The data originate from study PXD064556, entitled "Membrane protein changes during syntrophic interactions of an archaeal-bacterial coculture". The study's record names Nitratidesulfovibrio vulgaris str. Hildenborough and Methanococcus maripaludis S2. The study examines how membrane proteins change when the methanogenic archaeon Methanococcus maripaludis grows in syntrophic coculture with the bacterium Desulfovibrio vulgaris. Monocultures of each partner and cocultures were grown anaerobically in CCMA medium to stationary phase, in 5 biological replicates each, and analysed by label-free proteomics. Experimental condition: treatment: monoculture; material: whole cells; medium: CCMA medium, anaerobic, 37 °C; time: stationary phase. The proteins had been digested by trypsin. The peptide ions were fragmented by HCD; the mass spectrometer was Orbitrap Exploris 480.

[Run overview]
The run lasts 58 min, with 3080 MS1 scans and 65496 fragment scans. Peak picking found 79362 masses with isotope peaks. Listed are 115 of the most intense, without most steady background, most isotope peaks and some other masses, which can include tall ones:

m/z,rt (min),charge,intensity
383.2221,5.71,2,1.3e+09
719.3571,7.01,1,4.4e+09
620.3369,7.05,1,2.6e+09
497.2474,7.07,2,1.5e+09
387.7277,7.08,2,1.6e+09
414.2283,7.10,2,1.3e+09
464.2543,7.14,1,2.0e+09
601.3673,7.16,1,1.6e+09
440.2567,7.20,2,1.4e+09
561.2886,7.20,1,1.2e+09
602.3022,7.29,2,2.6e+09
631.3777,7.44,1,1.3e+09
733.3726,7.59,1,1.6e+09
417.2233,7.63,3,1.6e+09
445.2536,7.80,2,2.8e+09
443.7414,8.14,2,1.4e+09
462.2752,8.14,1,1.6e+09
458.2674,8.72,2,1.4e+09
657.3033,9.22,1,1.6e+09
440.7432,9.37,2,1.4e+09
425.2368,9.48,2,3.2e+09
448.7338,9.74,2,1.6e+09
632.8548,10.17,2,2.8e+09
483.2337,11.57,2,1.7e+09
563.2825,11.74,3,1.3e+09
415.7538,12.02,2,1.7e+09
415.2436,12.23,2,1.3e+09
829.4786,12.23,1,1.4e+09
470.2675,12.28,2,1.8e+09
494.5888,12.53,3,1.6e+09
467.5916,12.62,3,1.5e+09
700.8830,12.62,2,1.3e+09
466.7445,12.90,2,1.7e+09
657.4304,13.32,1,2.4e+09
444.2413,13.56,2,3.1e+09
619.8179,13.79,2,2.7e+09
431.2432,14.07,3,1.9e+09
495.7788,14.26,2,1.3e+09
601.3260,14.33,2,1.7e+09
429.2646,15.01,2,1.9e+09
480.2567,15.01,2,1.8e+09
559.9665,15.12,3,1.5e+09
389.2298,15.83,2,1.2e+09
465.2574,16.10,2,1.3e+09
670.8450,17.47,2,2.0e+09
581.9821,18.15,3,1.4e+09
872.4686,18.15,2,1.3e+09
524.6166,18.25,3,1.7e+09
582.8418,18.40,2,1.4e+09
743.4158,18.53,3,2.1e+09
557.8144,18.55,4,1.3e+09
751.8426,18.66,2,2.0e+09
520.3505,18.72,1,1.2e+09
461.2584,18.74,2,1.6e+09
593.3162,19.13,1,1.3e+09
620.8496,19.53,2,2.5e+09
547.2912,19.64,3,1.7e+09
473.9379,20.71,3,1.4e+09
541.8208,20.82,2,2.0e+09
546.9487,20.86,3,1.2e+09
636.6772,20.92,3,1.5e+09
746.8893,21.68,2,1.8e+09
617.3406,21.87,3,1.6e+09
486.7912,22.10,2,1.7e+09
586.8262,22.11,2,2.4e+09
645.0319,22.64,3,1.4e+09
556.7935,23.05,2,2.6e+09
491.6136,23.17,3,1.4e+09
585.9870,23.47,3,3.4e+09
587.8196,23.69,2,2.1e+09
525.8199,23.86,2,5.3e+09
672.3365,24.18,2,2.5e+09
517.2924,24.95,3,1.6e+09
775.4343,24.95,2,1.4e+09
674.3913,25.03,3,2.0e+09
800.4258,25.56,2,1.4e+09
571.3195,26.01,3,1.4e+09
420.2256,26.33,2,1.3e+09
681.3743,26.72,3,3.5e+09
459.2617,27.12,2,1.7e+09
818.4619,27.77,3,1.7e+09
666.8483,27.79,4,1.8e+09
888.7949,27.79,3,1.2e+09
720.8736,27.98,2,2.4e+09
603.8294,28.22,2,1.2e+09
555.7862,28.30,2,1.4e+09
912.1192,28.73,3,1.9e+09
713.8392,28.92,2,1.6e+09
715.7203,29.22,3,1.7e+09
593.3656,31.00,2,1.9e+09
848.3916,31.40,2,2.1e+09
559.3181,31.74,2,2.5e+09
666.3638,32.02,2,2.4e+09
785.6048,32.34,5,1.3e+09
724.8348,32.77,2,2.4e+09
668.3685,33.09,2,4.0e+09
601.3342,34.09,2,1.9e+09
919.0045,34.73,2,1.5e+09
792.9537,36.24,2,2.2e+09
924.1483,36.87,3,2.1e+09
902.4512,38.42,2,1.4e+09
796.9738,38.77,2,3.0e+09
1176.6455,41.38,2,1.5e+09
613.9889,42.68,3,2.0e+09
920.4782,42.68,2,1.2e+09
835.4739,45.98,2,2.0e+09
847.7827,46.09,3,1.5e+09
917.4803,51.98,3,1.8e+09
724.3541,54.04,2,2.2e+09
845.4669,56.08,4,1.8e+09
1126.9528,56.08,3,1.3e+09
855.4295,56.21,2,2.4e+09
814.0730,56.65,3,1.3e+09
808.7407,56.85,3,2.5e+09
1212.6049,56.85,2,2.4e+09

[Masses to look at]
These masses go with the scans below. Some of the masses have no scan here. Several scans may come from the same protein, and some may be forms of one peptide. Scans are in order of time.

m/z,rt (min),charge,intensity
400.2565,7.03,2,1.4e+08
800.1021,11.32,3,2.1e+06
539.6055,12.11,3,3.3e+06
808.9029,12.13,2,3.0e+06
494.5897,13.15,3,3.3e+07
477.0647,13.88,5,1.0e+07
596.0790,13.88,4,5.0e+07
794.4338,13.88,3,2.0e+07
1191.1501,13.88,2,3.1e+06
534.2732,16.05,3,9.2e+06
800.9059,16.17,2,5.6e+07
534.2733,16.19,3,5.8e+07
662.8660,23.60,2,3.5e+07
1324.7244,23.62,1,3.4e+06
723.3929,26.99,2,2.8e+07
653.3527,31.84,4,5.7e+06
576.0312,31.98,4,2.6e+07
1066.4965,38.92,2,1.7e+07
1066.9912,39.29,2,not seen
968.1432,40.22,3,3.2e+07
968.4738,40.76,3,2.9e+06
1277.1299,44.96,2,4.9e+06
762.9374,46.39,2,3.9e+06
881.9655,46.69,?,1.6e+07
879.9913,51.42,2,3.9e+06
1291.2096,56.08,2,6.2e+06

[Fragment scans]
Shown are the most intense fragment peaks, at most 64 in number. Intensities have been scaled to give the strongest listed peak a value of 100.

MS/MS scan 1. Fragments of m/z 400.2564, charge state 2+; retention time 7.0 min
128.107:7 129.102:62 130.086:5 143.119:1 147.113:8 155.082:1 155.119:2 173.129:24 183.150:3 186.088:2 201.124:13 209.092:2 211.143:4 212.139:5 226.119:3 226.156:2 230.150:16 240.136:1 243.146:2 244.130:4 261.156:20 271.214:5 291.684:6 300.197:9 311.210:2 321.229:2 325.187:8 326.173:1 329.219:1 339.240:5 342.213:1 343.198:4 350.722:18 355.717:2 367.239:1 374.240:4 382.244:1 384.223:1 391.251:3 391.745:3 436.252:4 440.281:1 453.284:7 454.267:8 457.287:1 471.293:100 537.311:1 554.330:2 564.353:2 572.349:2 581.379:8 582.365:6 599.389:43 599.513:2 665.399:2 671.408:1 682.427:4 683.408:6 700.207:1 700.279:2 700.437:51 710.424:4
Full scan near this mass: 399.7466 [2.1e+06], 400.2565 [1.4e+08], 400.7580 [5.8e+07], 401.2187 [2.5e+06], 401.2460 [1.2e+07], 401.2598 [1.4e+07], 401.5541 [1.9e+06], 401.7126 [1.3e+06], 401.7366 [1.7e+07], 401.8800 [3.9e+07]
Candidate peptides:
  VTKPINK 99%
From: DNA-directed RNA polymerase (rpoB2, Q6LXJ0)
Fragment annotation:
471.293,y4
129.102,y1-H2O
700.437,y6
599.389,y5
173.129,a2
261.156,y2
350.722,y6++
230.150,int. TK
201.124,b2
300.197,y5++
147.113,y1
325.187,int. PIN
454.267,y4-NH3
453.284,y4-H2O
291.684,y5-NH3++
582.365,y5-NH3
683.408,y6-NH3
212.139,int. TK-H2O
130.086,y1-NH3
339.240,int. KPI
682.427,y6-H2O
374.240,y3
244.130,y2-NH3
211.143,int. PI
183.150,int. PI-CO
391.251,precursor-H2O++
391.745,precursor-NH3++
243.146,y2-H2O
311.210,b3-H2O
226.156,int. KP
329.219,b3

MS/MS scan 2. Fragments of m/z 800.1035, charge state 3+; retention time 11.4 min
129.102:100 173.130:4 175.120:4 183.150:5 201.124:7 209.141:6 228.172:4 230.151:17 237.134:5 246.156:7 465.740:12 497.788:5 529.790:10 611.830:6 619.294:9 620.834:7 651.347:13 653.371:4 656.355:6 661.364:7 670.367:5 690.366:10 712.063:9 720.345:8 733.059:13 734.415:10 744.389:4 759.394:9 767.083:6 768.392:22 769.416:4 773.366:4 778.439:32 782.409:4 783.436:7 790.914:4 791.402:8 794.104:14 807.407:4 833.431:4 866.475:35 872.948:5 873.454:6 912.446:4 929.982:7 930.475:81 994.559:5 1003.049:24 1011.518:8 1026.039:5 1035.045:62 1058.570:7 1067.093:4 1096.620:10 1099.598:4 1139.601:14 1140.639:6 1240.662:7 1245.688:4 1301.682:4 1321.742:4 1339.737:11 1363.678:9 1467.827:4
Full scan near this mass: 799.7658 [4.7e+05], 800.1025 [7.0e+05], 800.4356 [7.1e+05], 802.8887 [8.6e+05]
Candidate peptides:
  VTKPINKEADGSVKPITPM(ox)EAR isolated at M+1 90%
  VTKPINKEADGSVKPITP(ox)MEAR isolated at M+1 10%
Localization is not certain.
From: DNA-directed RNA polymerase (rpoB2, Q6LXJ0)
Fragment annotation (first sequence):
930.475,y8
1035.045,y19++
866.475,y8-CH4SO
778.439,precursor-CH4SO+++
1003.049,b19-H2O++
230.151,int. TK
794.104,precursor-NH3+++
651.347,y12++
733.059,y20+++
465.740,y8++
1339.737,b13
529.790,y9++
734.415,b14++
690.366,y19+++
1096.620,b10
619.294,y5
720.345,y6
620.834,b12++
661.364,b13-H2O++
1058.570,y9
201.124,b2
929.982,y17++
1240.662,b12
246.156,y2
611.830,b12-H2O++
873.454,y16++ iso1
670.367,b13++
1026.039,y19-H2O++
497.788,y9-CH4SO++
872.948,y16++
1301.682,y12
175.120,y1
833.431,y7
173.130,a2
912.446,y8-H2O
228.172,int. VK
1467.827,b14
1321.742,b13-H2O
744.389,y14++

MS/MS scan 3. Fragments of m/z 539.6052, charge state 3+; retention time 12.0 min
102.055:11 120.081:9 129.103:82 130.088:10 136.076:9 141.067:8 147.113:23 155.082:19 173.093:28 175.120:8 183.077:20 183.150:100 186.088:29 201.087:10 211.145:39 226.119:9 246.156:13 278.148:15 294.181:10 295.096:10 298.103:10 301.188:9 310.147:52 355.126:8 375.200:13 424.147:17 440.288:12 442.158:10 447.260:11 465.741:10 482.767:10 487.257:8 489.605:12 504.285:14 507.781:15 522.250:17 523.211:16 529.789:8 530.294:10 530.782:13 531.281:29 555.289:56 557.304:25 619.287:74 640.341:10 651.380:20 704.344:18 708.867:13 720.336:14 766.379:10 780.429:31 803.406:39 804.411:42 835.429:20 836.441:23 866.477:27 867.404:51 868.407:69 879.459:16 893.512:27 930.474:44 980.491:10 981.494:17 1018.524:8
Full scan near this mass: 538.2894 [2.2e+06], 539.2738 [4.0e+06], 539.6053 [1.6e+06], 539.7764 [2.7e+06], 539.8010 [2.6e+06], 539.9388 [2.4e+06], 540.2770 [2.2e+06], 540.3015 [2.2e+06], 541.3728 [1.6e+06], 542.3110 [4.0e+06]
Candidate peptides:
  EADGSVKPITPM(ox)EAR 99%
From: DNA-directed RNA polymerase (rpoB2, Q6LXJ0)
Fragment annotation:
619.287,y5
555.289,y5-CH4SO
310.147,y5++
930.474,y8
173.093,a2
866.477,y8-CH4SO
183.077,b2-H2O
981.494,b10-NH3
879.459,b9-H2O
278.148,y5-CH4SO++
720.336,y6
375.200,y3
246.156,y2
708.867,y13++
440.288,int. KPIT
102.055,a1
298.103,b3-H2O
201.087,b2
530.294,y9++ iso1
442.158,b5-H2O
465.741,y8++
766.379,b8-H2O
529.789,y9++
175.120,y1
355.126,b4-H2O

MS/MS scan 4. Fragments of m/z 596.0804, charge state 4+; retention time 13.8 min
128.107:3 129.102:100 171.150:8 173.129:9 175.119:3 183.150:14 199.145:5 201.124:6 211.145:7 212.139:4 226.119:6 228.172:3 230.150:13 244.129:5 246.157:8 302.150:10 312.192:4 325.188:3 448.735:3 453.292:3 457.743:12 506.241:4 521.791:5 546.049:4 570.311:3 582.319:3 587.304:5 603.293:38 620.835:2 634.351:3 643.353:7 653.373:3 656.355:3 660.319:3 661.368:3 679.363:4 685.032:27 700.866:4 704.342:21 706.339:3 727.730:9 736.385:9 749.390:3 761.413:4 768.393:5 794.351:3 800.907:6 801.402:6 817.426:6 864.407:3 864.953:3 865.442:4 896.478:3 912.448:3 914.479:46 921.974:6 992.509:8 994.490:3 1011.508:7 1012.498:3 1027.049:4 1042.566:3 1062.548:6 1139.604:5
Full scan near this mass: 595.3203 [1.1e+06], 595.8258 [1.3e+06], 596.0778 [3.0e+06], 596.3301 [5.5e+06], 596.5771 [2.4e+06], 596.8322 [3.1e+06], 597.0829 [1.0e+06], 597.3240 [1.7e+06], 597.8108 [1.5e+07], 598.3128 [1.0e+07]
Candidate peptides:
  VTKPINKEADGSVKPITPMEAR 99%
From: DNA-directed RNA polymerase (rpoB2, Q6LXJ0)
Fragment annotation:
914.479,y8
603.293,y5
685.032,y19+++
704.342,y6
183.150,int. PI-CO
230.150,int. TK
457.743,y8++
302.150,y5++
727.730,y20+++
173.129,a2
736.385,y14++
246.157,y2
211.145,int. PI
643.353,y12++
801.402,y15++ iso1
817.426,y7
201.124,b2
226.119,int. GSV-H2O
921.974,y17++
800.907,y15++
244.129,int. GSV
521.791,y9++
761.413,y21+++
506.241,y4
700.866,y13++
546.049,y20++++
312.192,b3-NH3
212.139,int. TK-H2O
1027.049,y19++
1042.566,y9
864.953,y16++
325.188,int. PIN
175.119,y1
228.172,int. VK
448.735,y8-H2O++
634.351,y12-H2O++
620.835,b12++

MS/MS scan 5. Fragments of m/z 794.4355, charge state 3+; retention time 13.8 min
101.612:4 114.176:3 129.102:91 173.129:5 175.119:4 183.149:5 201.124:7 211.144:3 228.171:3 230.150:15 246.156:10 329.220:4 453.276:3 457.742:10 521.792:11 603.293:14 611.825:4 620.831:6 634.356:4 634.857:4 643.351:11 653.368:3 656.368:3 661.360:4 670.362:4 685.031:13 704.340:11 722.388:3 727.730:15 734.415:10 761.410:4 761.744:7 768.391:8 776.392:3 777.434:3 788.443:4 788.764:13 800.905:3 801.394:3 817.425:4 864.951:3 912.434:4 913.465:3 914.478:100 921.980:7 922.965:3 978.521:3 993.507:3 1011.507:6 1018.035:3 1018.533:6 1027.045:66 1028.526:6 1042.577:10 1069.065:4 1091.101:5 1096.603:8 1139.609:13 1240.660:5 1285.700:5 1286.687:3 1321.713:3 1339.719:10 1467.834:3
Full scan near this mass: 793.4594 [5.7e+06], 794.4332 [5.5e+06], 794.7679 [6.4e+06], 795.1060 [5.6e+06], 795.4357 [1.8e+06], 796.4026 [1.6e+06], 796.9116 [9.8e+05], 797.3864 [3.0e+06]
The same neutral mass as scan 4, at another charge and at about the same time. Recurring here: scan 4's y12++, y15++, y16++, y17++, y19++, y19+++, y20+++ and y21+++.
Candidate peptides:
  VTKPINKEADGSVKPITPMEAR 99%
From: DNA-directed RNA polymerase (rpoB2, Q6LXJ0)
Fragment annotation:
914.478,y8
1027.045,y19++
727.730,y20+++
230.150,int. TK
603.293,y5
685.031,y19+++
788.764,precursor-NH3+++
704.340,y6
521.792,y9++
643.351,y12++
1042.577,y9
457.742,y8++
734.415,b14++
1339.719,b13
246.156,y2
1096.603,b10
921.980,y17++
201.124,b2
761.744,y21+++ iso1
1018.533,y19-NH3++
620.831,b12++
1091.101,y20++
1285.700,y12
173.129,a2
183.149,int. PI-CO
1240.660,b12
175.119,y1
817.425,y7
670.362,b13++
661.360,b13-H2O++
788.443,precursor-H2O+++
761.410,y21+++
329.220,b3
634.857,y12-H2O++ iso1
611.825,b12-H2O++
634.356,y12-H2O++
1018.035,y19-H2O++
211.144,int. PI
1467.834,b14
913.465,y17-NH3++
1321.713,b13-H2O
978.521,y18++
800.905,y15++
653.368,int. PINKEA
864.951,y16++
228.171,int. VK

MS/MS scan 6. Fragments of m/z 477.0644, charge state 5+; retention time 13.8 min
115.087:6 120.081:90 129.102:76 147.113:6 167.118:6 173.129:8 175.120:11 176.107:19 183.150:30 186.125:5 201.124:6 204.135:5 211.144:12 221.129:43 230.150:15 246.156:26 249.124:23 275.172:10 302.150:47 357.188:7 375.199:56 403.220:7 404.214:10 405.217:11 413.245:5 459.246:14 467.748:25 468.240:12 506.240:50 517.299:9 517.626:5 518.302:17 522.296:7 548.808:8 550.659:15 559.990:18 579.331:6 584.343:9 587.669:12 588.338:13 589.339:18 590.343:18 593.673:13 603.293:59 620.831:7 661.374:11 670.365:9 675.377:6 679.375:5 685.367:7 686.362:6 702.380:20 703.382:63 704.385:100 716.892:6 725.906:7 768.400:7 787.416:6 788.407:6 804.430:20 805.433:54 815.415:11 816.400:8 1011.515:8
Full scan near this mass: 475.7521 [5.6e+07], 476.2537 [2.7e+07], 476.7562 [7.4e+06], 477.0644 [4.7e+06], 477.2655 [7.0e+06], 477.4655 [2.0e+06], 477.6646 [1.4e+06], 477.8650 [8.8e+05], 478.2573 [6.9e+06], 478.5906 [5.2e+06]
The same neutral mass as scan 5, at another charge and at about the same time. The peaks in common include that scan's b2, b12++, b13++, y1, y2 and y5.
Candidate peptides:
  VTKPINKEADGSVKPITPMEAR 99%
From: DNA-directed RNA polymerase (rpoB2, Q6LXJ0)
Fragment annotation:
603.293,y5
375.199,y3
506.240,y4
302.150,y5++
246.156,y2
559.990,b16+++
593.673,b17+++
175.120,y1
670.365,b13++
173.129,a2
548.808,b10++
620.831,b12++
357.188,y3-H2O
725.906,b14-NH3++
522.296,b15+++
201.124,b2
Likely also present: FTNAIEAGK (2+, m/z 475.75): y1 147.113, y2 204.135, b2 249.124, y3 275.172, y4 404.214, y5 517.299, y6 588.338, y7 702.380

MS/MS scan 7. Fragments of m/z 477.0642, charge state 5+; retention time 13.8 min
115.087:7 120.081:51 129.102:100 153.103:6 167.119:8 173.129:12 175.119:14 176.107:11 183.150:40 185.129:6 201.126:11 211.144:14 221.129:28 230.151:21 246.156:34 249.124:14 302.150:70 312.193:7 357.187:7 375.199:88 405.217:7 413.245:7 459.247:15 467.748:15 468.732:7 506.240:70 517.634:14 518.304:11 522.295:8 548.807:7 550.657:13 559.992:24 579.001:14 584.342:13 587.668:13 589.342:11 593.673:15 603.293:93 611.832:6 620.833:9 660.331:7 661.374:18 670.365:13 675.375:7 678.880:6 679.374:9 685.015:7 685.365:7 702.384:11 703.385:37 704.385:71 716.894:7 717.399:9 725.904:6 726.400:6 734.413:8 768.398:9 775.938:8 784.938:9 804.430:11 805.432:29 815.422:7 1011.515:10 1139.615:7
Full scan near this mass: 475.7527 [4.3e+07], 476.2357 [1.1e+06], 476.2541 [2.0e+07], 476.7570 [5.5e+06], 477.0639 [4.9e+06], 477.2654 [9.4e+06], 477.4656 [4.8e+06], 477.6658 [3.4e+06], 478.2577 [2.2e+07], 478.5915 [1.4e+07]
Same neutral mass as scan 5, in a different charge state and at about the same time. Shared peaks include scan 5's b2, b12++, b13++, b14++, y1, y2 and y5.
Candidate peptides:
  VTKPINKEADGSVKPITPMEAR 99%
From: DNA-directed RNA polymerase (rpoB2, Q6LXJ0)
Fragment annotation:
603.293,y5
375.199,y3
302.150,y5++
506.240,y4
183.150,int. PI-CO
246.156,y2
559.992,b16+++
230.151,int. TK
593.673,b17+++
211.144,int. PI
175.119,y1
670.365,b13++
173.129,a2
201.126,b2
620.833,b12++
734.413,b14++
522.295,b15+++
357.187,y3-H2O
548.807,b10++
312.193,b3-NH3
611.832,b12-H2O++
726.400,b14-NH3++ iso1
725.904,b14-NH3++

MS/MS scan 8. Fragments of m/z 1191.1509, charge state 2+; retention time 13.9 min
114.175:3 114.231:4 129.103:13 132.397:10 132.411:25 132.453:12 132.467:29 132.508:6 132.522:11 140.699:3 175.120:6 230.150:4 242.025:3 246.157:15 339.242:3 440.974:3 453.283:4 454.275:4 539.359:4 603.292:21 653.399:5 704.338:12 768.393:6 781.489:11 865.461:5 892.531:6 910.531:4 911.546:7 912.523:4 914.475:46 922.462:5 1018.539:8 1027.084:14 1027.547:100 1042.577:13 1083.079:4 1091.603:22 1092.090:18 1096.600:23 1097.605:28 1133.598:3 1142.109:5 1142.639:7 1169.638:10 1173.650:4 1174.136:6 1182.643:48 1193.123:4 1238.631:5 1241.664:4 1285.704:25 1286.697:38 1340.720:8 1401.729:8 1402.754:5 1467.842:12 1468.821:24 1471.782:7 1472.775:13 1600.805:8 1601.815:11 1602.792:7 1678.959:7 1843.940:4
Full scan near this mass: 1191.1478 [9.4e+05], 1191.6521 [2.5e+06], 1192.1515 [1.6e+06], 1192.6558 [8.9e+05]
The same neutral mass as scan 6, at another charge and at about the same time. The peaks in common include that scan's y1, y2 and y5.
Candidate peptides:
  VTKPINKEADGSVKPITPMEAR 99%
From: DNA-directed RNA polymerase (rpoB2, Q6LXJ0)
Fragment annotation:
1182.643,precursor-NH3++
914.475,y8
1286.697,y12 iso1
1097.605,b10 iso1
1285.704,y12
1096.600,b10
603.292,y5
246.157,y2
1042.577,y9
1472.775,y14 iso1
1467.842,b14
704.338,y6
1601.815,y15 iso1
781.489,b7
1600.805,y15
1018.539,y19-NH3++
1471.782,y14
892.531,b8-H2O
175.120,y1
653.399,b6
453.283,int. KPIN
910.531,b8
539.359,b5
339.242,int. KPI

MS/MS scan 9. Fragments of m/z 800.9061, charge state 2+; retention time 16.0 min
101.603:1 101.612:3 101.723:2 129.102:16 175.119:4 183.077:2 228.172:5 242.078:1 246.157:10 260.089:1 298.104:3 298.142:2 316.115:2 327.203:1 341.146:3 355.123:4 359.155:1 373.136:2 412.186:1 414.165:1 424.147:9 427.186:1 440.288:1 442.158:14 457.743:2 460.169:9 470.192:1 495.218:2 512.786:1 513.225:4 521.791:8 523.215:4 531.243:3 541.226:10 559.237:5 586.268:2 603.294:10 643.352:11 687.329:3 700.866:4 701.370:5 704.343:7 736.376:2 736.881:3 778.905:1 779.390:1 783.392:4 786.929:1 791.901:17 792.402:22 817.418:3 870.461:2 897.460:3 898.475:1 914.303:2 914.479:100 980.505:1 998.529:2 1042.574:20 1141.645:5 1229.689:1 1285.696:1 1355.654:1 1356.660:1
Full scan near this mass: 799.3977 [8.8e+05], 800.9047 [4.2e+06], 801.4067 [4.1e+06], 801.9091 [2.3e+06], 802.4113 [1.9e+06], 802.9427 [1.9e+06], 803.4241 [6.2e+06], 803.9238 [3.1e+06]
Compared with scan 3, this peptide measures about 16.00 Da lighter. The peaks in common include that scan's y1 and y2. Shifted by that mass, divided by the ion's charge: that scan's y5 to 603.294, y6 to 704.343, y8 to 914.479, y8++ to 457.743, y9++ to 521.791.
Candidate peptides:
  EADGSVKPITPMEAR 99%
From: DNA-directed RNA polymerase (rpoB2, Q6LXJ0)
Fragment annotation:
914.479,y8
792.402,precursor-H2O++ iso1
1042.574,y9
791.901,precursor-H2O++
442.158,b5-H2O
643.352,y12++
541.226,b6-H2O
603.294,y5
246.157,y2
460.169,b5
521.791,y9++
704.343,y6
559.237,b6
1141.645,y10
228.172,int. VK
701.370,y13++ iso1
355.123,b4-H2O
700.866,y13++
175.119,y1
531.243,a6
817.418,y7
687.329,b7
298.104,b3-H2O
457.743,y8++
373.136,b4
183.077,b2-H2O
316.115,b3
586.268,y5-NH3
1356.660,b13 iso1
1355.654,b13
359.155,int. DGSV
980.505,b10-H2O
242.078,int. DGS-H2O
260.089,int. DGS
512.786,y9-H2O++
440.288,int. KPIT
1285.696,y12

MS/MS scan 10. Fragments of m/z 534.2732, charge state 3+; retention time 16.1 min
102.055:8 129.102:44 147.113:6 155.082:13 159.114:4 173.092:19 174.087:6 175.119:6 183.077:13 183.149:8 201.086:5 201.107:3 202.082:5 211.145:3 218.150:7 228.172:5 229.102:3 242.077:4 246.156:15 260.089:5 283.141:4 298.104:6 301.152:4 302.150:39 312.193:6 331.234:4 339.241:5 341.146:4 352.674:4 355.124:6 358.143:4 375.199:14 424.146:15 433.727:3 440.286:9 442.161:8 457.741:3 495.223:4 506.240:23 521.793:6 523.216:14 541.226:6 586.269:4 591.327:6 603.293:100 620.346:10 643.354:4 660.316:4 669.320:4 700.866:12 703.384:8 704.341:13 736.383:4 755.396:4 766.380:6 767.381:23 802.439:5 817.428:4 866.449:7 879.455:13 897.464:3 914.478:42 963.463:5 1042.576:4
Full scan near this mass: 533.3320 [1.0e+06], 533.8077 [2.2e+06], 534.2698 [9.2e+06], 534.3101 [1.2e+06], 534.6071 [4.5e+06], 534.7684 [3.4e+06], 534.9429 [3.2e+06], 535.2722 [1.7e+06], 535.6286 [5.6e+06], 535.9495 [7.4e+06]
Same neutral mass as scan 9, in a different charge state and at about the same time. Recurring here: that scan's y6, y7, y8, y8++, y9, y9++, y12++ and y13++.
Candidate peptides:
  EADGSVKPITPMEAR 99%
From: DNA-directed RNA polymerase (rpoB2, Q6LXJ0)
Fragment annotation:
603.293,y5
914.478,y8
302.150,y5++
506.240,y4
173.092,a2
246.156,y2
375.199,y3
704.341,y6
879.455,b9-H2O
183.077,b2-H2O
700.866,y13++
440.286,int. KPIT
442.161,b5-H2O
183.149,int. PI-CO
102.055,a1
312.193,int. PIT
355.124,b4-H2O
541.226,b6-H2O
175.119,y1
521.793,y9++
298.104,b3-H2O
766.380,b8-H2O
201.086,b2
228.172,int. VK
260.089,int. DGS
339.241,int. KPI
669.320,b7-H2O
736.383,y14++
586.269,y5-NH3
242.077,int. DGS-H2O
643.354,y12++
817.428,y7
1042.576,y9
352.674,y6++
358.143,int. PME
897.464,b9
211.145,int. PI
201.107,int. PM-CO
229.102,int. PM
457.741,y8++
Likely also present: NSVM(ox)SAMLAK (2+, m/z 534.27): y1 147.113, b2 202.082, y2 218.150, b3 301.152, y3 331.234, y6 620.346, y7 767.381, y8 866.449

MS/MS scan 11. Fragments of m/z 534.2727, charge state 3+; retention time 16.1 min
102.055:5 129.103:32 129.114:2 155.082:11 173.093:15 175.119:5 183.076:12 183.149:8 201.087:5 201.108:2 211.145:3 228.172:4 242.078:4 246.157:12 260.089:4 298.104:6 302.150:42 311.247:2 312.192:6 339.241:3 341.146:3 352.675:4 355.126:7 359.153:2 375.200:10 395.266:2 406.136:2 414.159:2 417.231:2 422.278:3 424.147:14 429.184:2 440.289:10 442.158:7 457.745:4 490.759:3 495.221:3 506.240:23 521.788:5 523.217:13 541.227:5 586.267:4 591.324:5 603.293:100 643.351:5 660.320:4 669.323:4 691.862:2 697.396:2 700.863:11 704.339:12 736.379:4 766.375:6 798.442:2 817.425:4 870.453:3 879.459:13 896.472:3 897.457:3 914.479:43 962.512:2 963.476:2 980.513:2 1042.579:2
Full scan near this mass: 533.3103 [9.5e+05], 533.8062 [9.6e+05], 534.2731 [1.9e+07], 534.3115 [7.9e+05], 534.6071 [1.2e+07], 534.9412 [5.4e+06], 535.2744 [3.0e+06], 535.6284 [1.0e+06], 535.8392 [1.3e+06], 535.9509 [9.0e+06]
The same neutral mass as scan 9, in a different charge state and at about the same time. Shared peaks include that scan's y6, y7, y8, y8++, y9, y9++, y12++ and y13++.
Candidate peptides:
  EADGSVKPITPMEAR 99%
From: DNA-directed RNA polymerase (rpoB2, Q6LXJ0)
Fragment annotation:
603.293,y5
914.479,y8
302.150,y5++
506.240,y4
173.093,a2
879.459,b9-H2O
246.157,y2
183.076,b2-H2O
704.339,y6
700.863,y13++
375.200,y3
440.289,int. KPIT
183.149,int. PI-CO
355.126,b4-H2O
442.158,b5-H2O
766.375,b8-H2O
312.192,int. PIT
298.104,b3-H2O
541.227,b6-H2O
175.119,y1
521.788,y9++
102.055,a1
201.087,b2
643.351,y12++
228.172,int. VK
260.089,int. DGS
586.267,y5-NH3
669.323,b7-H2O
352.675,y6++
457.745,y8++
736.379,y14++
242.078,int. DGS-H2O
817.425,y7
339.241,int. KPI
211.145,int. PI
896.472,y8-H2O
490.759,b10-H2O++
980.513,b10-H2O
429.184,int. PMEA
129.114,imm(R)
1042.579,y9
691.862,y13-H2O++

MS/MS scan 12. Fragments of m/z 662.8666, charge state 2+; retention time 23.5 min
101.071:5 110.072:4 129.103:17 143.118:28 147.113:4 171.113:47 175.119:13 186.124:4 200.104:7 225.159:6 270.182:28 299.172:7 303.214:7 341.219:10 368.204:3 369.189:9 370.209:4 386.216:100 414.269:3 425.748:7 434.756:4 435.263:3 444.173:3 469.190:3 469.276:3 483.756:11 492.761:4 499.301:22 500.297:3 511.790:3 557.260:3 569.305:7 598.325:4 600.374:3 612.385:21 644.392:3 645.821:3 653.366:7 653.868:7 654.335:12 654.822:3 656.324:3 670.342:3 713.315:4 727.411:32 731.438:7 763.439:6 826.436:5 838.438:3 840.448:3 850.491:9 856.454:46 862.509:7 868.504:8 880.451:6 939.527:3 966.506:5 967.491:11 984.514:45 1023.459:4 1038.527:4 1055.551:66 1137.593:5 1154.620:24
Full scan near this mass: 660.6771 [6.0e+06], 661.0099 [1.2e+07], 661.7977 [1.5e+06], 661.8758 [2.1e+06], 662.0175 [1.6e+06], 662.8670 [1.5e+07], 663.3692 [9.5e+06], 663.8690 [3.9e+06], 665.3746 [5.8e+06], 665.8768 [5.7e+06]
Candidate peptides:
  AVVAQEDLIPNR 99%
From: DNA-directed RNA polymerase (rpoB2, Q6LXJ0)
Fragment annotation:
386.216,y3
1055.551,y9
171.113,b2
856.454,y7
984.514,y8
727.411,y6
143.118,a2
270.182,b3
1154.620,y10
499.301,y4
612.385,y5
175.119,y1
967.491,y8-NH3
483.756,y8-H2O++
341.219,b4
369.189,y3-NH3
299.172,int. VAQ
200.104,int. AQ
569.305,y10-NH3++
826.436,b8
966.506,y8-H2O
1137.593,y10-NH3
101.071,imm(Q)
1038.527,y9-NH3
492.761,y8++
598.325,b6
444.173,int. AQED
838.438,y7-H2O
469.276,b5
368.204,y3-H2O

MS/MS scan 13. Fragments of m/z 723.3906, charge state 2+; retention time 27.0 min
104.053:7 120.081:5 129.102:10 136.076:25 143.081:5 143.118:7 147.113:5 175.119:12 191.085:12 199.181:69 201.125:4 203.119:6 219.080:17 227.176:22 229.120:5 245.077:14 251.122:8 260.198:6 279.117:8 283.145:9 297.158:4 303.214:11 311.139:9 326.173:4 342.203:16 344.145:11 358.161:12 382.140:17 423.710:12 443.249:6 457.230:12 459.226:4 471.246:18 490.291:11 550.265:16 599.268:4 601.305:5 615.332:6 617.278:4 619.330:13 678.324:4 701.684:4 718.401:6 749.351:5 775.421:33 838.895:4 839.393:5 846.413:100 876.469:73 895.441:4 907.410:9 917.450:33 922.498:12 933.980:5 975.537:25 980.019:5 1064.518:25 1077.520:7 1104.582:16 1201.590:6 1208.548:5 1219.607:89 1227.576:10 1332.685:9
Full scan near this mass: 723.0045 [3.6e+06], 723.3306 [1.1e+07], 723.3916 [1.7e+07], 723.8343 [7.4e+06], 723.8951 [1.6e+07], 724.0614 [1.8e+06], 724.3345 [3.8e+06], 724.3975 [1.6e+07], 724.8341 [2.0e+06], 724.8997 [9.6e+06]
Candidate peptides:
  IIDEVTGVETEIK 99%
From: DNA-directed RNA polymerase (rpoB2, Q6LXJ0)
Fragment annotation:
1219.607,y11
876.469,y8
199.181,a2
775.421,y7
975.537,y9
227.176,b2
471.246,b4
342.203,b3
1104.582,y10
245.077,int. DE
619.330,y5
358.161,int. IDE
457.230,int. IDEV
490.291,y4
344.145,int. DEV
129.102,y1-H2O
1332.685,y12
443.249,a4
1201.590,y11-H2O
718.401,y6
260.198,y2
147.113,y1
601.305,y11-H2O++
229.120,int. ID
201.125,int. VT

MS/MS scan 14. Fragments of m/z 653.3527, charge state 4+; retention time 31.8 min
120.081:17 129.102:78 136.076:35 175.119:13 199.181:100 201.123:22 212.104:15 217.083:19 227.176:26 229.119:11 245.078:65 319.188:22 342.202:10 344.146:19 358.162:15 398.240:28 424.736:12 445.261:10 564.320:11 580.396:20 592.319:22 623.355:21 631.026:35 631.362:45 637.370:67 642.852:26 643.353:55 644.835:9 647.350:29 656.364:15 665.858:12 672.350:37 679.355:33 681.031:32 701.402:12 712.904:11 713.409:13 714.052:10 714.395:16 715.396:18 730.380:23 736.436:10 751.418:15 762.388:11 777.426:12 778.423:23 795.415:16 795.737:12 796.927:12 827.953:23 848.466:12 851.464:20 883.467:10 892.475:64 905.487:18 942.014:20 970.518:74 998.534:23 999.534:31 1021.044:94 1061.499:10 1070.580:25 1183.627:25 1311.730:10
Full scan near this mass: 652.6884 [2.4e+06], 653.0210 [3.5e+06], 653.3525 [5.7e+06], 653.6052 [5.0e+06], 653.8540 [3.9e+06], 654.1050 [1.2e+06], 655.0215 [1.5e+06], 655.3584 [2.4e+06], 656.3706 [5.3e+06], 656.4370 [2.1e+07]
Compared with scan 13, the neutral mass is about 1164.62 Da heavier. Recurring here: scan 13's b2 and b3. Shifted by that mass: that scan's y1 to 1311.730 (y12 here).
Candidate peptides:
  IIDEVTGVETEIKGGYKVSFGNVR 99%
From: DNA-directed RNA polymerase (rpoB2, Q6LXJ0)
Fragment annotation:
199.181,a2
1021.044,y19++
970.518,y18++
245.078,int. DE
892.475,y16++
136.076,imm(Y)
679.355,y6
681.031,y19+++
647.350,y18+++
227.176,b2
1183.627,y11
1070.580,y20++
778.423,y7
827.953,y15++
592.319,y5
201.123,int. VT
942.014,y17++
344.146,int. DEV
217.083,int. DE-CO
120.081,imm(F)
795.415,y22+++
714.395,b13++
358.162,int. IDE
656.364,y12++
713.409,y13++ iso1
175.119,y1
777.426,y14++
229.119,int. ID
712.904,y13++
714.052,y20+++
883.467,y16-H2O++
342.202,b3
1311.730,y12
Likely also present: KMVEEIKPDFIVYIGPNPAAPGPK (4+, m/z 653.36): y4 398.240, y7 637.370, b6 730.380, y9 848.466, y10 905.487

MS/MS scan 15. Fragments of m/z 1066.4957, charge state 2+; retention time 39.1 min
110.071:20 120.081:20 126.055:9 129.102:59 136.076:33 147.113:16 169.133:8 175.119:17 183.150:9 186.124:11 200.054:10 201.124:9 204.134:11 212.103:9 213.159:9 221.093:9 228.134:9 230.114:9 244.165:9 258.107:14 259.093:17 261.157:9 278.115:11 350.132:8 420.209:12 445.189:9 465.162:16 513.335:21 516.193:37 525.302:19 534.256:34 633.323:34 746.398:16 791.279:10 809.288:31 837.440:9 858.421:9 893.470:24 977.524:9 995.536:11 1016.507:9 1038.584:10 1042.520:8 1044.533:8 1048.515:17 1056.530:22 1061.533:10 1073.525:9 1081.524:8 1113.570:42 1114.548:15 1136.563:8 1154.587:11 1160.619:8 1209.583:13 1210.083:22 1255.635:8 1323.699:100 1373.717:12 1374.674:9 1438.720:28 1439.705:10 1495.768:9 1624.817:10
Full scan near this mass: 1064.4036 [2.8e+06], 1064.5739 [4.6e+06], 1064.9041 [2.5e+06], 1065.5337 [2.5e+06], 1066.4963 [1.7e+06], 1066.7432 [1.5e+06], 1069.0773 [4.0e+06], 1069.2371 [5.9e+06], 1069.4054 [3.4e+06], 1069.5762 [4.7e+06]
Candidate peptides:
  YGEDTQDPLGYFIVNGSEK 99%
From: DNA-directed RNA polymerase (rpoB2, Q6LXJ0)
Fragment annotation:
1323.699,y12
129.102,y1-H2O
1113.570,y10
633.323,y6
534.256,y5
136.076,imm(Y)
809.288,b7
1438.720,y13
893.470,y8
1056.530,y9
120.081,imm(F)
147.113,y1
746.398,y7
465.162,b4
420.209,y4
791.279,b7-H2O
221.093,b2
212.103,int. TQ-H2O
213.159,int. IV
230.114,int. TQ
350.132,b3

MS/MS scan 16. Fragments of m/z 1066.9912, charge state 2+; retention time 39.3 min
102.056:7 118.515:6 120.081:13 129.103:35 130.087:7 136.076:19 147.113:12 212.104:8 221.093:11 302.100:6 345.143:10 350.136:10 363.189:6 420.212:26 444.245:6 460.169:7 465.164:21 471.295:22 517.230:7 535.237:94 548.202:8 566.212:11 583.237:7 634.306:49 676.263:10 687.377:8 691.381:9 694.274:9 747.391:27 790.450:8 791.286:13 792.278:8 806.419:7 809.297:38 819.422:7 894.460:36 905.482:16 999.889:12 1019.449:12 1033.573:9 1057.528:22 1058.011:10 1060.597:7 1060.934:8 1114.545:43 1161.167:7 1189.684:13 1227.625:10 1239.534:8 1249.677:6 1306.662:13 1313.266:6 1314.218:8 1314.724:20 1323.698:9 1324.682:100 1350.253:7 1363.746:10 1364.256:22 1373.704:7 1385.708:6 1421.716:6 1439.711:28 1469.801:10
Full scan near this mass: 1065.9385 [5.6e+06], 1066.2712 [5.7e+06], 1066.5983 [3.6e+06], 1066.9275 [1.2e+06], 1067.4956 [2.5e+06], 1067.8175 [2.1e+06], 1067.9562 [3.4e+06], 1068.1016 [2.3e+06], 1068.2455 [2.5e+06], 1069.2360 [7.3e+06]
Compared with scan 15, this peptide measures about 0.99 Da heavier. The peaks in common include scan 15's b2, b3, b4, b7, y1 and y4. Shifted by that mass: scan 15's y5 to 535.237, y6 to 634.306, y7 to 747.391, y8 to 894.460, y9 to 1057.528.
Candidate peptides:
  YGEDTQDPLGYFIVN(deam)GSEK 99%
From: DNA-directed RNA polymerase (rpoB2, Q6LXJ0)
Fragment annotation:
1324.682,y12
535.237,y5
634.306,y6
1114.545,y10
809.297,b7
894.460,y8
129.103,y1-H2O
1439.711,y13
747.391,y7
420.212,y4
1057.528,y9
465.164,b4
136.076,imm(Y)
791.286,b7-H2O
120.081,imm(F)
1306.662,y12-H2O
147.113,y1
566.212,b5
221.093,b2
345.143,int. DTQ
676.263,b6-H2O
350.136,b3
1227.625,y11
694.274,b6
691.381,int. PLGYFI
792.278,b7-NH3
548.202,b5-H2O
130.087,y1-NH3
460.169,int. DTQD
102.056,imm(E)
517.230,y5-H2O
302.100,int. GED
363.189,y3

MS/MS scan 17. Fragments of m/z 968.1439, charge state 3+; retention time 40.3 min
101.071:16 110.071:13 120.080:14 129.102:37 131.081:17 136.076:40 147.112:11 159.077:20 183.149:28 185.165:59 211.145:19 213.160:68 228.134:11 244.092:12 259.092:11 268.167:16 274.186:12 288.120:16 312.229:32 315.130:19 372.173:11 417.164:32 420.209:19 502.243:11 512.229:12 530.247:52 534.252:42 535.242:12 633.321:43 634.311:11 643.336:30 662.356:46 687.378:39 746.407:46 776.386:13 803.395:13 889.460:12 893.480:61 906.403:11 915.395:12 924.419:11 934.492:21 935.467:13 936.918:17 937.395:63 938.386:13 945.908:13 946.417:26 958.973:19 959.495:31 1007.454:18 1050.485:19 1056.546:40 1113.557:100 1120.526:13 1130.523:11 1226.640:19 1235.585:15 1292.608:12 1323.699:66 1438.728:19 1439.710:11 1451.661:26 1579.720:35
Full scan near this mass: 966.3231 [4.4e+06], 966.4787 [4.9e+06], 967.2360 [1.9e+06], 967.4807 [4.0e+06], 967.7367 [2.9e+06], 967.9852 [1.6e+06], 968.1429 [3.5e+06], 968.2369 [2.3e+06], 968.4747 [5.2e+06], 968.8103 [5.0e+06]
Against scan 15, this peptide measures about 770.43 Da heavier. Shared peaks include that scan's y5, y6, y7, y8, y9, y10, y12 and y13. Moved by the same mass: scan 15's b4 to 1235.585 (b11 here), b7 to 1579.720 (b14 here).
Candidate peptides:
  SAEELIKYGEDTQDPLGYFIVNGSEK 99%
From: DNA-directed RNA polymerase (rpoB2, Q6LXJ0)
Fragment annotation:
1113.557,y10
213.160,int. IV
1323.699,y12
893.480,y8
185.165,int. IV-CO
530.247,b5
662.356,y12++
746.407,y7
633.321,y6
534.252,y5
1056.546,y9
136.076,imm(Y)
129.102,y1-H2O
1579.720,b14
417.164,b4
643.336,b6
183.149,int. PL-CO
934.492,b8
159.077,b2
211.145,int. PL
1226.640,y11
420.209,y4
1438.728,y13
131.081,a2
288.120,b3
268.167,int. PLG
101.071,imm(Q)
1235.585,b11
120.080,imm(F)
244.092,int. QD
259.092,int. EE
147.112,y1

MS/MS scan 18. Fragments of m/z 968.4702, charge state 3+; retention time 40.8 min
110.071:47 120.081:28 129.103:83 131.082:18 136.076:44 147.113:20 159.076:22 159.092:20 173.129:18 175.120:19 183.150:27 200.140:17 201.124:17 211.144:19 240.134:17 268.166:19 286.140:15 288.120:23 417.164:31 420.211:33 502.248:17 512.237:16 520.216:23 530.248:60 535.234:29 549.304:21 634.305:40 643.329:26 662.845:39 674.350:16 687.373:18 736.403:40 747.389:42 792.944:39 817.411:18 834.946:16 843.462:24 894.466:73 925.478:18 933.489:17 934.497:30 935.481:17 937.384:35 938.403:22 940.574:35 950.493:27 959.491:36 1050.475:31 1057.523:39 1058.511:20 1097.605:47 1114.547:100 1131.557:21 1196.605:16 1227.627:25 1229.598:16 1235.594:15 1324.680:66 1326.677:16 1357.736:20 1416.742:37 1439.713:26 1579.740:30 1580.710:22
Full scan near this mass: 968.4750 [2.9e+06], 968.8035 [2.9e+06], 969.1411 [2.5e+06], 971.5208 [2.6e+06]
Compared with scan 17, this peptide measures about 0.98 Da heavier. The peaks in common include scan 17's b4, b5, b6, b8, b11, b14, y1 and y4. Shifted by that mass: that scan's y5 to 535.234, y6 to 634.305, y7 to 747.389, y8 to 894.466, y9 to 1057.523.
Candidate peptides:
  SAEELIKYGEDTQDPLGYFIVN(deam)GSEK 99%
From: DNA-directed RNA polymerase (rpoB2, Q6LXJ0)
Fragment annotation:
1114.547,y10
129.103,y1-H2O
894.466,y8
1324.680,y12
530.248,b5
136.076,imm(Y)
747.389,y7
634.305,y6
662.845,y12++
1057.523,y9
420.211,y4
417.164,b4
1579.740,b14
934.497,b8
535.234,y5
120.081,imm(F)
183.150,int. PL-CO
643.329,b6
1439.713,y13
1227.627,y11
288.120,b3
159.076,b2
147.113,y1
268.166,int. PLG
211.144,int. PL
131.082,a2
512.237,b5-H2O
1235.594,b11

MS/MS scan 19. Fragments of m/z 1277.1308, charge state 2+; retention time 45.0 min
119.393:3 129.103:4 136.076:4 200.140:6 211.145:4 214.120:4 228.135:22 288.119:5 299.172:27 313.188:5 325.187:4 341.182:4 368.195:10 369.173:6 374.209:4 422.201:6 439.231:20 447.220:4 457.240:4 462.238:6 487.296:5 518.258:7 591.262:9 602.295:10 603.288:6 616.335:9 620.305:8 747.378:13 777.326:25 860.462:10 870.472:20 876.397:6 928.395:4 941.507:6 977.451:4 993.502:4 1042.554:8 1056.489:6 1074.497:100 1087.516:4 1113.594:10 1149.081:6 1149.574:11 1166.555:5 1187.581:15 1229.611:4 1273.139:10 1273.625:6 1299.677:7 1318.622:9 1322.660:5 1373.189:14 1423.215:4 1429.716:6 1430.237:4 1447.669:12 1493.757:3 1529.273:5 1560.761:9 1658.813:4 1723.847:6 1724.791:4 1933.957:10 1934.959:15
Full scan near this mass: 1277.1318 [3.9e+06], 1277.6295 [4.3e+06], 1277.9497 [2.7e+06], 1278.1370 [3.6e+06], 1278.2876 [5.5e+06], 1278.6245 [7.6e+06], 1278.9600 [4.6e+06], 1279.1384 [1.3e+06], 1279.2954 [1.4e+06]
Candidate peptides:
  NLAYSAPLYLEMIPTVGEGEEEK 99%
From: DNA-directed RNA polymerase (rpoB2, Q6LXJ0)
Fragment annotation:
1074.497,y10
299.172,b3
777.326,y7
228.135,b2
1934.959,y17 iso1
1187.581,y11
747.378,int. PLYLEM
1447.669,y13
602.295,b6-H2O
1933.957,y17
1318.622,y12
1560.761,y14
591.262,y5
616.335,int. PLYLE
620.305,b6
1056.489,y10-H2O
462.238,b4
603.288,b6-NH3
876.397,y8
200.140,a2
487.296,int. PLYL
993.502,b9
374.209,int. PLY
211.145,int. PL
977.451,y9
136.076,imm(Y)
129.103,y1-H2O
Likely also present: EGTVEDGSAQITVSASAESDEIKDLWATAPAAIAGQDK (3+, m/z 1277.96): b3 288.119, y4 447.220, y5 518.258, y9 870.472, y10 941.507, y11 1042.554, y12 1113.594, y13 1299.677

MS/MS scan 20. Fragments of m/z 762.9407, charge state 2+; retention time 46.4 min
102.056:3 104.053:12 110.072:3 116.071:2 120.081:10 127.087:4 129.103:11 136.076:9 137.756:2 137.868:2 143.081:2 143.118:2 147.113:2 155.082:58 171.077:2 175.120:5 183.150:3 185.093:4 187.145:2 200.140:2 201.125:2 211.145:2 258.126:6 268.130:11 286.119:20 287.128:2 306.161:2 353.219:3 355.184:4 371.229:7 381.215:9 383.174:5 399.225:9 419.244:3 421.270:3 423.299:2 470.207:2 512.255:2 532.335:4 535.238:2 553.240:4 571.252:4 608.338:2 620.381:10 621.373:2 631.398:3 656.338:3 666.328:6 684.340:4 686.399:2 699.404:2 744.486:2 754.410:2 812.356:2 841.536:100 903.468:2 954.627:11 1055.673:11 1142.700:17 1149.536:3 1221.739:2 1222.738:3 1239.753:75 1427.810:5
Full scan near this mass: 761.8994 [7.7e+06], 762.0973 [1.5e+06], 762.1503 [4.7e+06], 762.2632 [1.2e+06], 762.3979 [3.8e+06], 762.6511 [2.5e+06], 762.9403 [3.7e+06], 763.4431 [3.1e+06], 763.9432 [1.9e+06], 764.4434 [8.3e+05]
Candidate peptides:
  PGMPSTIPLVILMR 99%
From: DNA-directed RNA polymerase (rpoB2, Q6LXJ0)
Fragment annotation:
841.536,y7
1239.753,y11
155.082,b2
286.119,b3
1142.700,y10
104.053,imm(M)
1055.673,y9
954.627,y8
620.381,y11++
399.225,int. PSTI
258.126,a3
666.328,b7-H2O
1427.810,y13
175.120,y1
383.174,b4
127.087,a2
684.340,b7
571.252,b6
553.240,b6-H2O
185.093,int. PS
532.335,y4
355.184,a4
421.270,y7++
419.244,y3
183.150,int. IP-CO
631.398,y5
1222.738,y11-NH3
211.145,int. IP
1221.739,y11-H2O
470.207,b5
306.161,y2
744.486,y6
423.299,int. IPLV

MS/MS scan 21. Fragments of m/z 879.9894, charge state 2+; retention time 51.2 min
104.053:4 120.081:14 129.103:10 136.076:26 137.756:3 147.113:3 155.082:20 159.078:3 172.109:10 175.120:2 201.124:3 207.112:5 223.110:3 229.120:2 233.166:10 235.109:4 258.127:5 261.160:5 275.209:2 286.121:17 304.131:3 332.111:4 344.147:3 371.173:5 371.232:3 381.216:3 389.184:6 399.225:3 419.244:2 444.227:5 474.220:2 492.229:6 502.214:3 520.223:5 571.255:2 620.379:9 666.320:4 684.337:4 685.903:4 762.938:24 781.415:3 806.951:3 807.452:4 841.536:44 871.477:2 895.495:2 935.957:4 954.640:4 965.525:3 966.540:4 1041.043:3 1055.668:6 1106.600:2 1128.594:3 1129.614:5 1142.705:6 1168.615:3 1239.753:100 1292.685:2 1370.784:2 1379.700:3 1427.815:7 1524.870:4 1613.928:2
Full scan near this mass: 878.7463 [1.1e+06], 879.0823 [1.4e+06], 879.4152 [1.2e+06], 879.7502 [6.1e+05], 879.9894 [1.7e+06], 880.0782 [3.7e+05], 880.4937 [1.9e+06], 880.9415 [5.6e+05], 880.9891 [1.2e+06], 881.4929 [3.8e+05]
Relative to scan 20, the neutral mass is about 234.10 Da heavier. The peaks in common include that scan's y1, y3, y7, y9, y10, y11, y11++ and y13. Moved by the same mass: scan 20's b2 to 389.184 (b4 here), b3 to 520.223 (b5 here).
Candidate peptides:
  SFPGMPSTIPLVILMR 99%
From: DNA-directed RNA polymerase (rpoB2, Q6LXJ0)
Fragment annotation:
1239.753,y11
841.536,y7
762.938,y14++
155.082,int. PG
286.121,int. PGM
120.081,imm(F)
620.379,y11++
1427.815,y13
1055.668,y9
1142.705,y10
389.184,b4
492.229,a5
207.112,a2
371.173,b4-H2O
520.223,b5
104.053,imm(M)
685.903,y12++
1524.870,y14
235.109,b2
399.225,int. PSTI
502.214,b5-H2O
175.120,y1
571.255,int. PGMPST
1370.784,y12
871.477,precursor-NH3++
419.244,y3

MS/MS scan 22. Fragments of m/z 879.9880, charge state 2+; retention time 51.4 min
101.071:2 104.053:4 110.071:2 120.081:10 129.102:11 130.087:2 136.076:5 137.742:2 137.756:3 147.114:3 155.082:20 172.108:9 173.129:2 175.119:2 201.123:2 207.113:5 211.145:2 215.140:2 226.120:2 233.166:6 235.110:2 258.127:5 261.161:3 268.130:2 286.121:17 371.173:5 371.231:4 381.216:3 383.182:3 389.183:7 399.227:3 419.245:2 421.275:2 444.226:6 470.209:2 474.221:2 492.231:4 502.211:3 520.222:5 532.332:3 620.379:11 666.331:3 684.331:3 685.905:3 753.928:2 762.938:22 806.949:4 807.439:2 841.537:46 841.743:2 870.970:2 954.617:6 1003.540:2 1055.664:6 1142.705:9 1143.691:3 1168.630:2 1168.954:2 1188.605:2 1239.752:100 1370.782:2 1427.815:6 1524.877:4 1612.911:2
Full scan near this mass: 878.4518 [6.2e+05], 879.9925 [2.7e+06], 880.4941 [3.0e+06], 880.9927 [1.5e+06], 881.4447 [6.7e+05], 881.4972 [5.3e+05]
Same precursor as scan 21 and at about the same time. Recurring here: scan 21's y10, y11, y11++, y12, y12++, y13, y14 and y14++.
Candidate peptides:
  SFPGMPSTIPLVILMR 99%
From: DNA-directed RNA polymerase (rpoB2, Q6LXJ0)
Fragment annotation:
1239.752,y11
841.537,y7
762.938,y14++
155.082,int. PG
286.121,int. PGM
620.379,y11++
120.081,imm(F)
1142.705,y10
389.183,b4
954.617,y8
1427.815,y13
1055.664,y9
207.113,a2
371.173,b4-H2O
520.222,b5
492.231,a5
1524.877,y14
104.053,imm(M)
399.227,int. PSTI
685.905,y12++
502.211,b5-H2O
532.332,y4
1370.782,y12
419.245,y3
235.110,b2
753.928,y14-H2O++
211.145,int. IP
870.970,precursor-H2O++
175.119,y1
470.209,int. PGMPS
215.140,int. TI

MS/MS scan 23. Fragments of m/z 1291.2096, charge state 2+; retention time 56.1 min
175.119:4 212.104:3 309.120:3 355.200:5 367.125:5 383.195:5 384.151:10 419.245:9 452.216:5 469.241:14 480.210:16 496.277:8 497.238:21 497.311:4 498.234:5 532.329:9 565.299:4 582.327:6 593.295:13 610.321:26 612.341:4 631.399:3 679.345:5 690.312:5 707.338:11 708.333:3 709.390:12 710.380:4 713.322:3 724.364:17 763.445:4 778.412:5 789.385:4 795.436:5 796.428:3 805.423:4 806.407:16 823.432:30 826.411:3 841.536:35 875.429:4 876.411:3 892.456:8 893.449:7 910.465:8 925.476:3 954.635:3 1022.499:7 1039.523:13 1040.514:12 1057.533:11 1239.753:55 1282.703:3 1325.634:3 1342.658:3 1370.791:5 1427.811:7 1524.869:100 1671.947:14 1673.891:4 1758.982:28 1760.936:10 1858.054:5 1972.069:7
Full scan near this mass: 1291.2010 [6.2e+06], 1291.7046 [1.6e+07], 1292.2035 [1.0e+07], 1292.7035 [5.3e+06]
Relative to scan 21, the neutral mass is about 822.44 Da heavier. The peaks in common include that scan's y1, y3, y7, y11, y12, y13 and y14. Moved by the same mass: that scan's b2 to 1057.533 (b10 here), b5 to 1342.658 (b13 here).
Candidate peptides:
  NPDGLLNVSFPGMPSTIPLVILMR 99%
From: DNA-directed RNA polymerase (rpoB2, Q6LXJ0)
Fragment annotation:
1524.869,y14
1239.753,y11
841.536,y7
823.432,b8
1758.982,y16
610.321,b6
497.238,b5
724.364,b7
480.210,b5-NH3
806.407,b8-NH3
469.241,a5
1671.947,y15
593.295,b6-NH3
1039.523,b10-H2O
1040.514,b10-NH3
707.338,b7-NH3
1057.533,b10
384.151,b4
532.329,y4
419.245,y3
910.465,b9
496.277,int. PDGLL
892.456,b9-H2O
893.449,b9-NH3
1427.811,y13
1972.069,y18
582.327,a6
383.195,int. PDGL
367.125,b4-NH3
1858.054,y17
795.436,a8
1370.791,y12
175.119,y1
805.423,b8-H2O
1342.658,b13
212.104,b2
1282.703,precursor-NH3++
309.120,b3-H2O
631.399,y5
1325.634,b13-NH3

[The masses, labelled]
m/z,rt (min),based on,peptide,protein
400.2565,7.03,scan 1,VTKPINK,rpoB2
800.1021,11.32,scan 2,VTKPINKEADGSVKPITPM(ox)EAR isolated at M+1 (site uncertain),rpoB2
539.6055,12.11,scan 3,EADGSVKPITPM(ox)EAR,rpoB2
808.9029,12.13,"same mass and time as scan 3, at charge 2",EADGSVKPITPM(ox)EAR,rpoB2
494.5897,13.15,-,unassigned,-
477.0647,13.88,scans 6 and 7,VTKPINKEADGSVKPITPMEAR,rpoB2
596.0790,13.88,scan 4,VTKPINKEADGSVKPITPMEAR,rpoB2
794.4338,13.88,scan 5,VTKPINKEADGSVKPITPMEAR,rpoB2
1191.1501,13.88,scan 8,VTKPINKEADGSVKPITPMEAR,rpoB2
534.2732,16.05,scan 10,EADGSVKPITPMEAR,rpoB2
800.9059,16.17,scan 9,EADGSVKPITPMEAR,rpoB2
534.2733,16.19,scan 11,EADGSVKPITPMEAR,rpoB2
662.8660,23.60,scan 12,AVVAQEDLIPNR,rpoB2
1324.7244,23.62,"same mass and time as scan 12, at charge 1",AVVAQEDLIPNR,rpoB2
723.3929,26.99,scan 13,IIDEVTGVETEIK,rpoB2
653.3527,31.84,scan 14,IIDEVTGVETEIKGGYKVSFGNVR,rpoB2
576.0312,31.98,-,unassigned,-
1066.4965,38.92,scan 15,YGEDTQDPLGYFIVNGSEK,rpoB2
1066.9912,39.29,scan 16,YGEDTQDPLGYFIVN(deam)GSEK,rpoB2
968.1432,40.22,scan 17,SAEELIKYGEDTQDPLGYFIVNGSEK,rpoB2
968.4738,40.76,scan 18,SAEELIKYGEDTQDPLGYFIVN(deam)GSEK,rpoB2
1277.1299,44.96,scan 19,NLAYSAPLYLEMIPTVGEGEEEK,rpoB2
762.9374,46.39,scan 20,PGMPSTIPLVILMR,rpoB2
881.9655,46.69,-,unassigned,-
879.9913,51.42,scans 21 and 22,SFPGMPSTIPLVILMR,rpoB2
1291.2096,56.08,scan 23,NPDGLLNVSFPGMPSTIPLVILMR,rpoB2

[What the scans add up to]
- Scans 1, 2, 3, 4, 5, 6, 7, 8, 9, 10, 11, 12, 13, 14, 15, 16, 17, 18, 19, 20, 21, 22 and 23: 12 peptides of DNA-directed RNA polymerase (rpoB2, Q6LXJ0). These scans cover residues 35-80, 83-105, 132-169 and 203-226 of its 499 residues.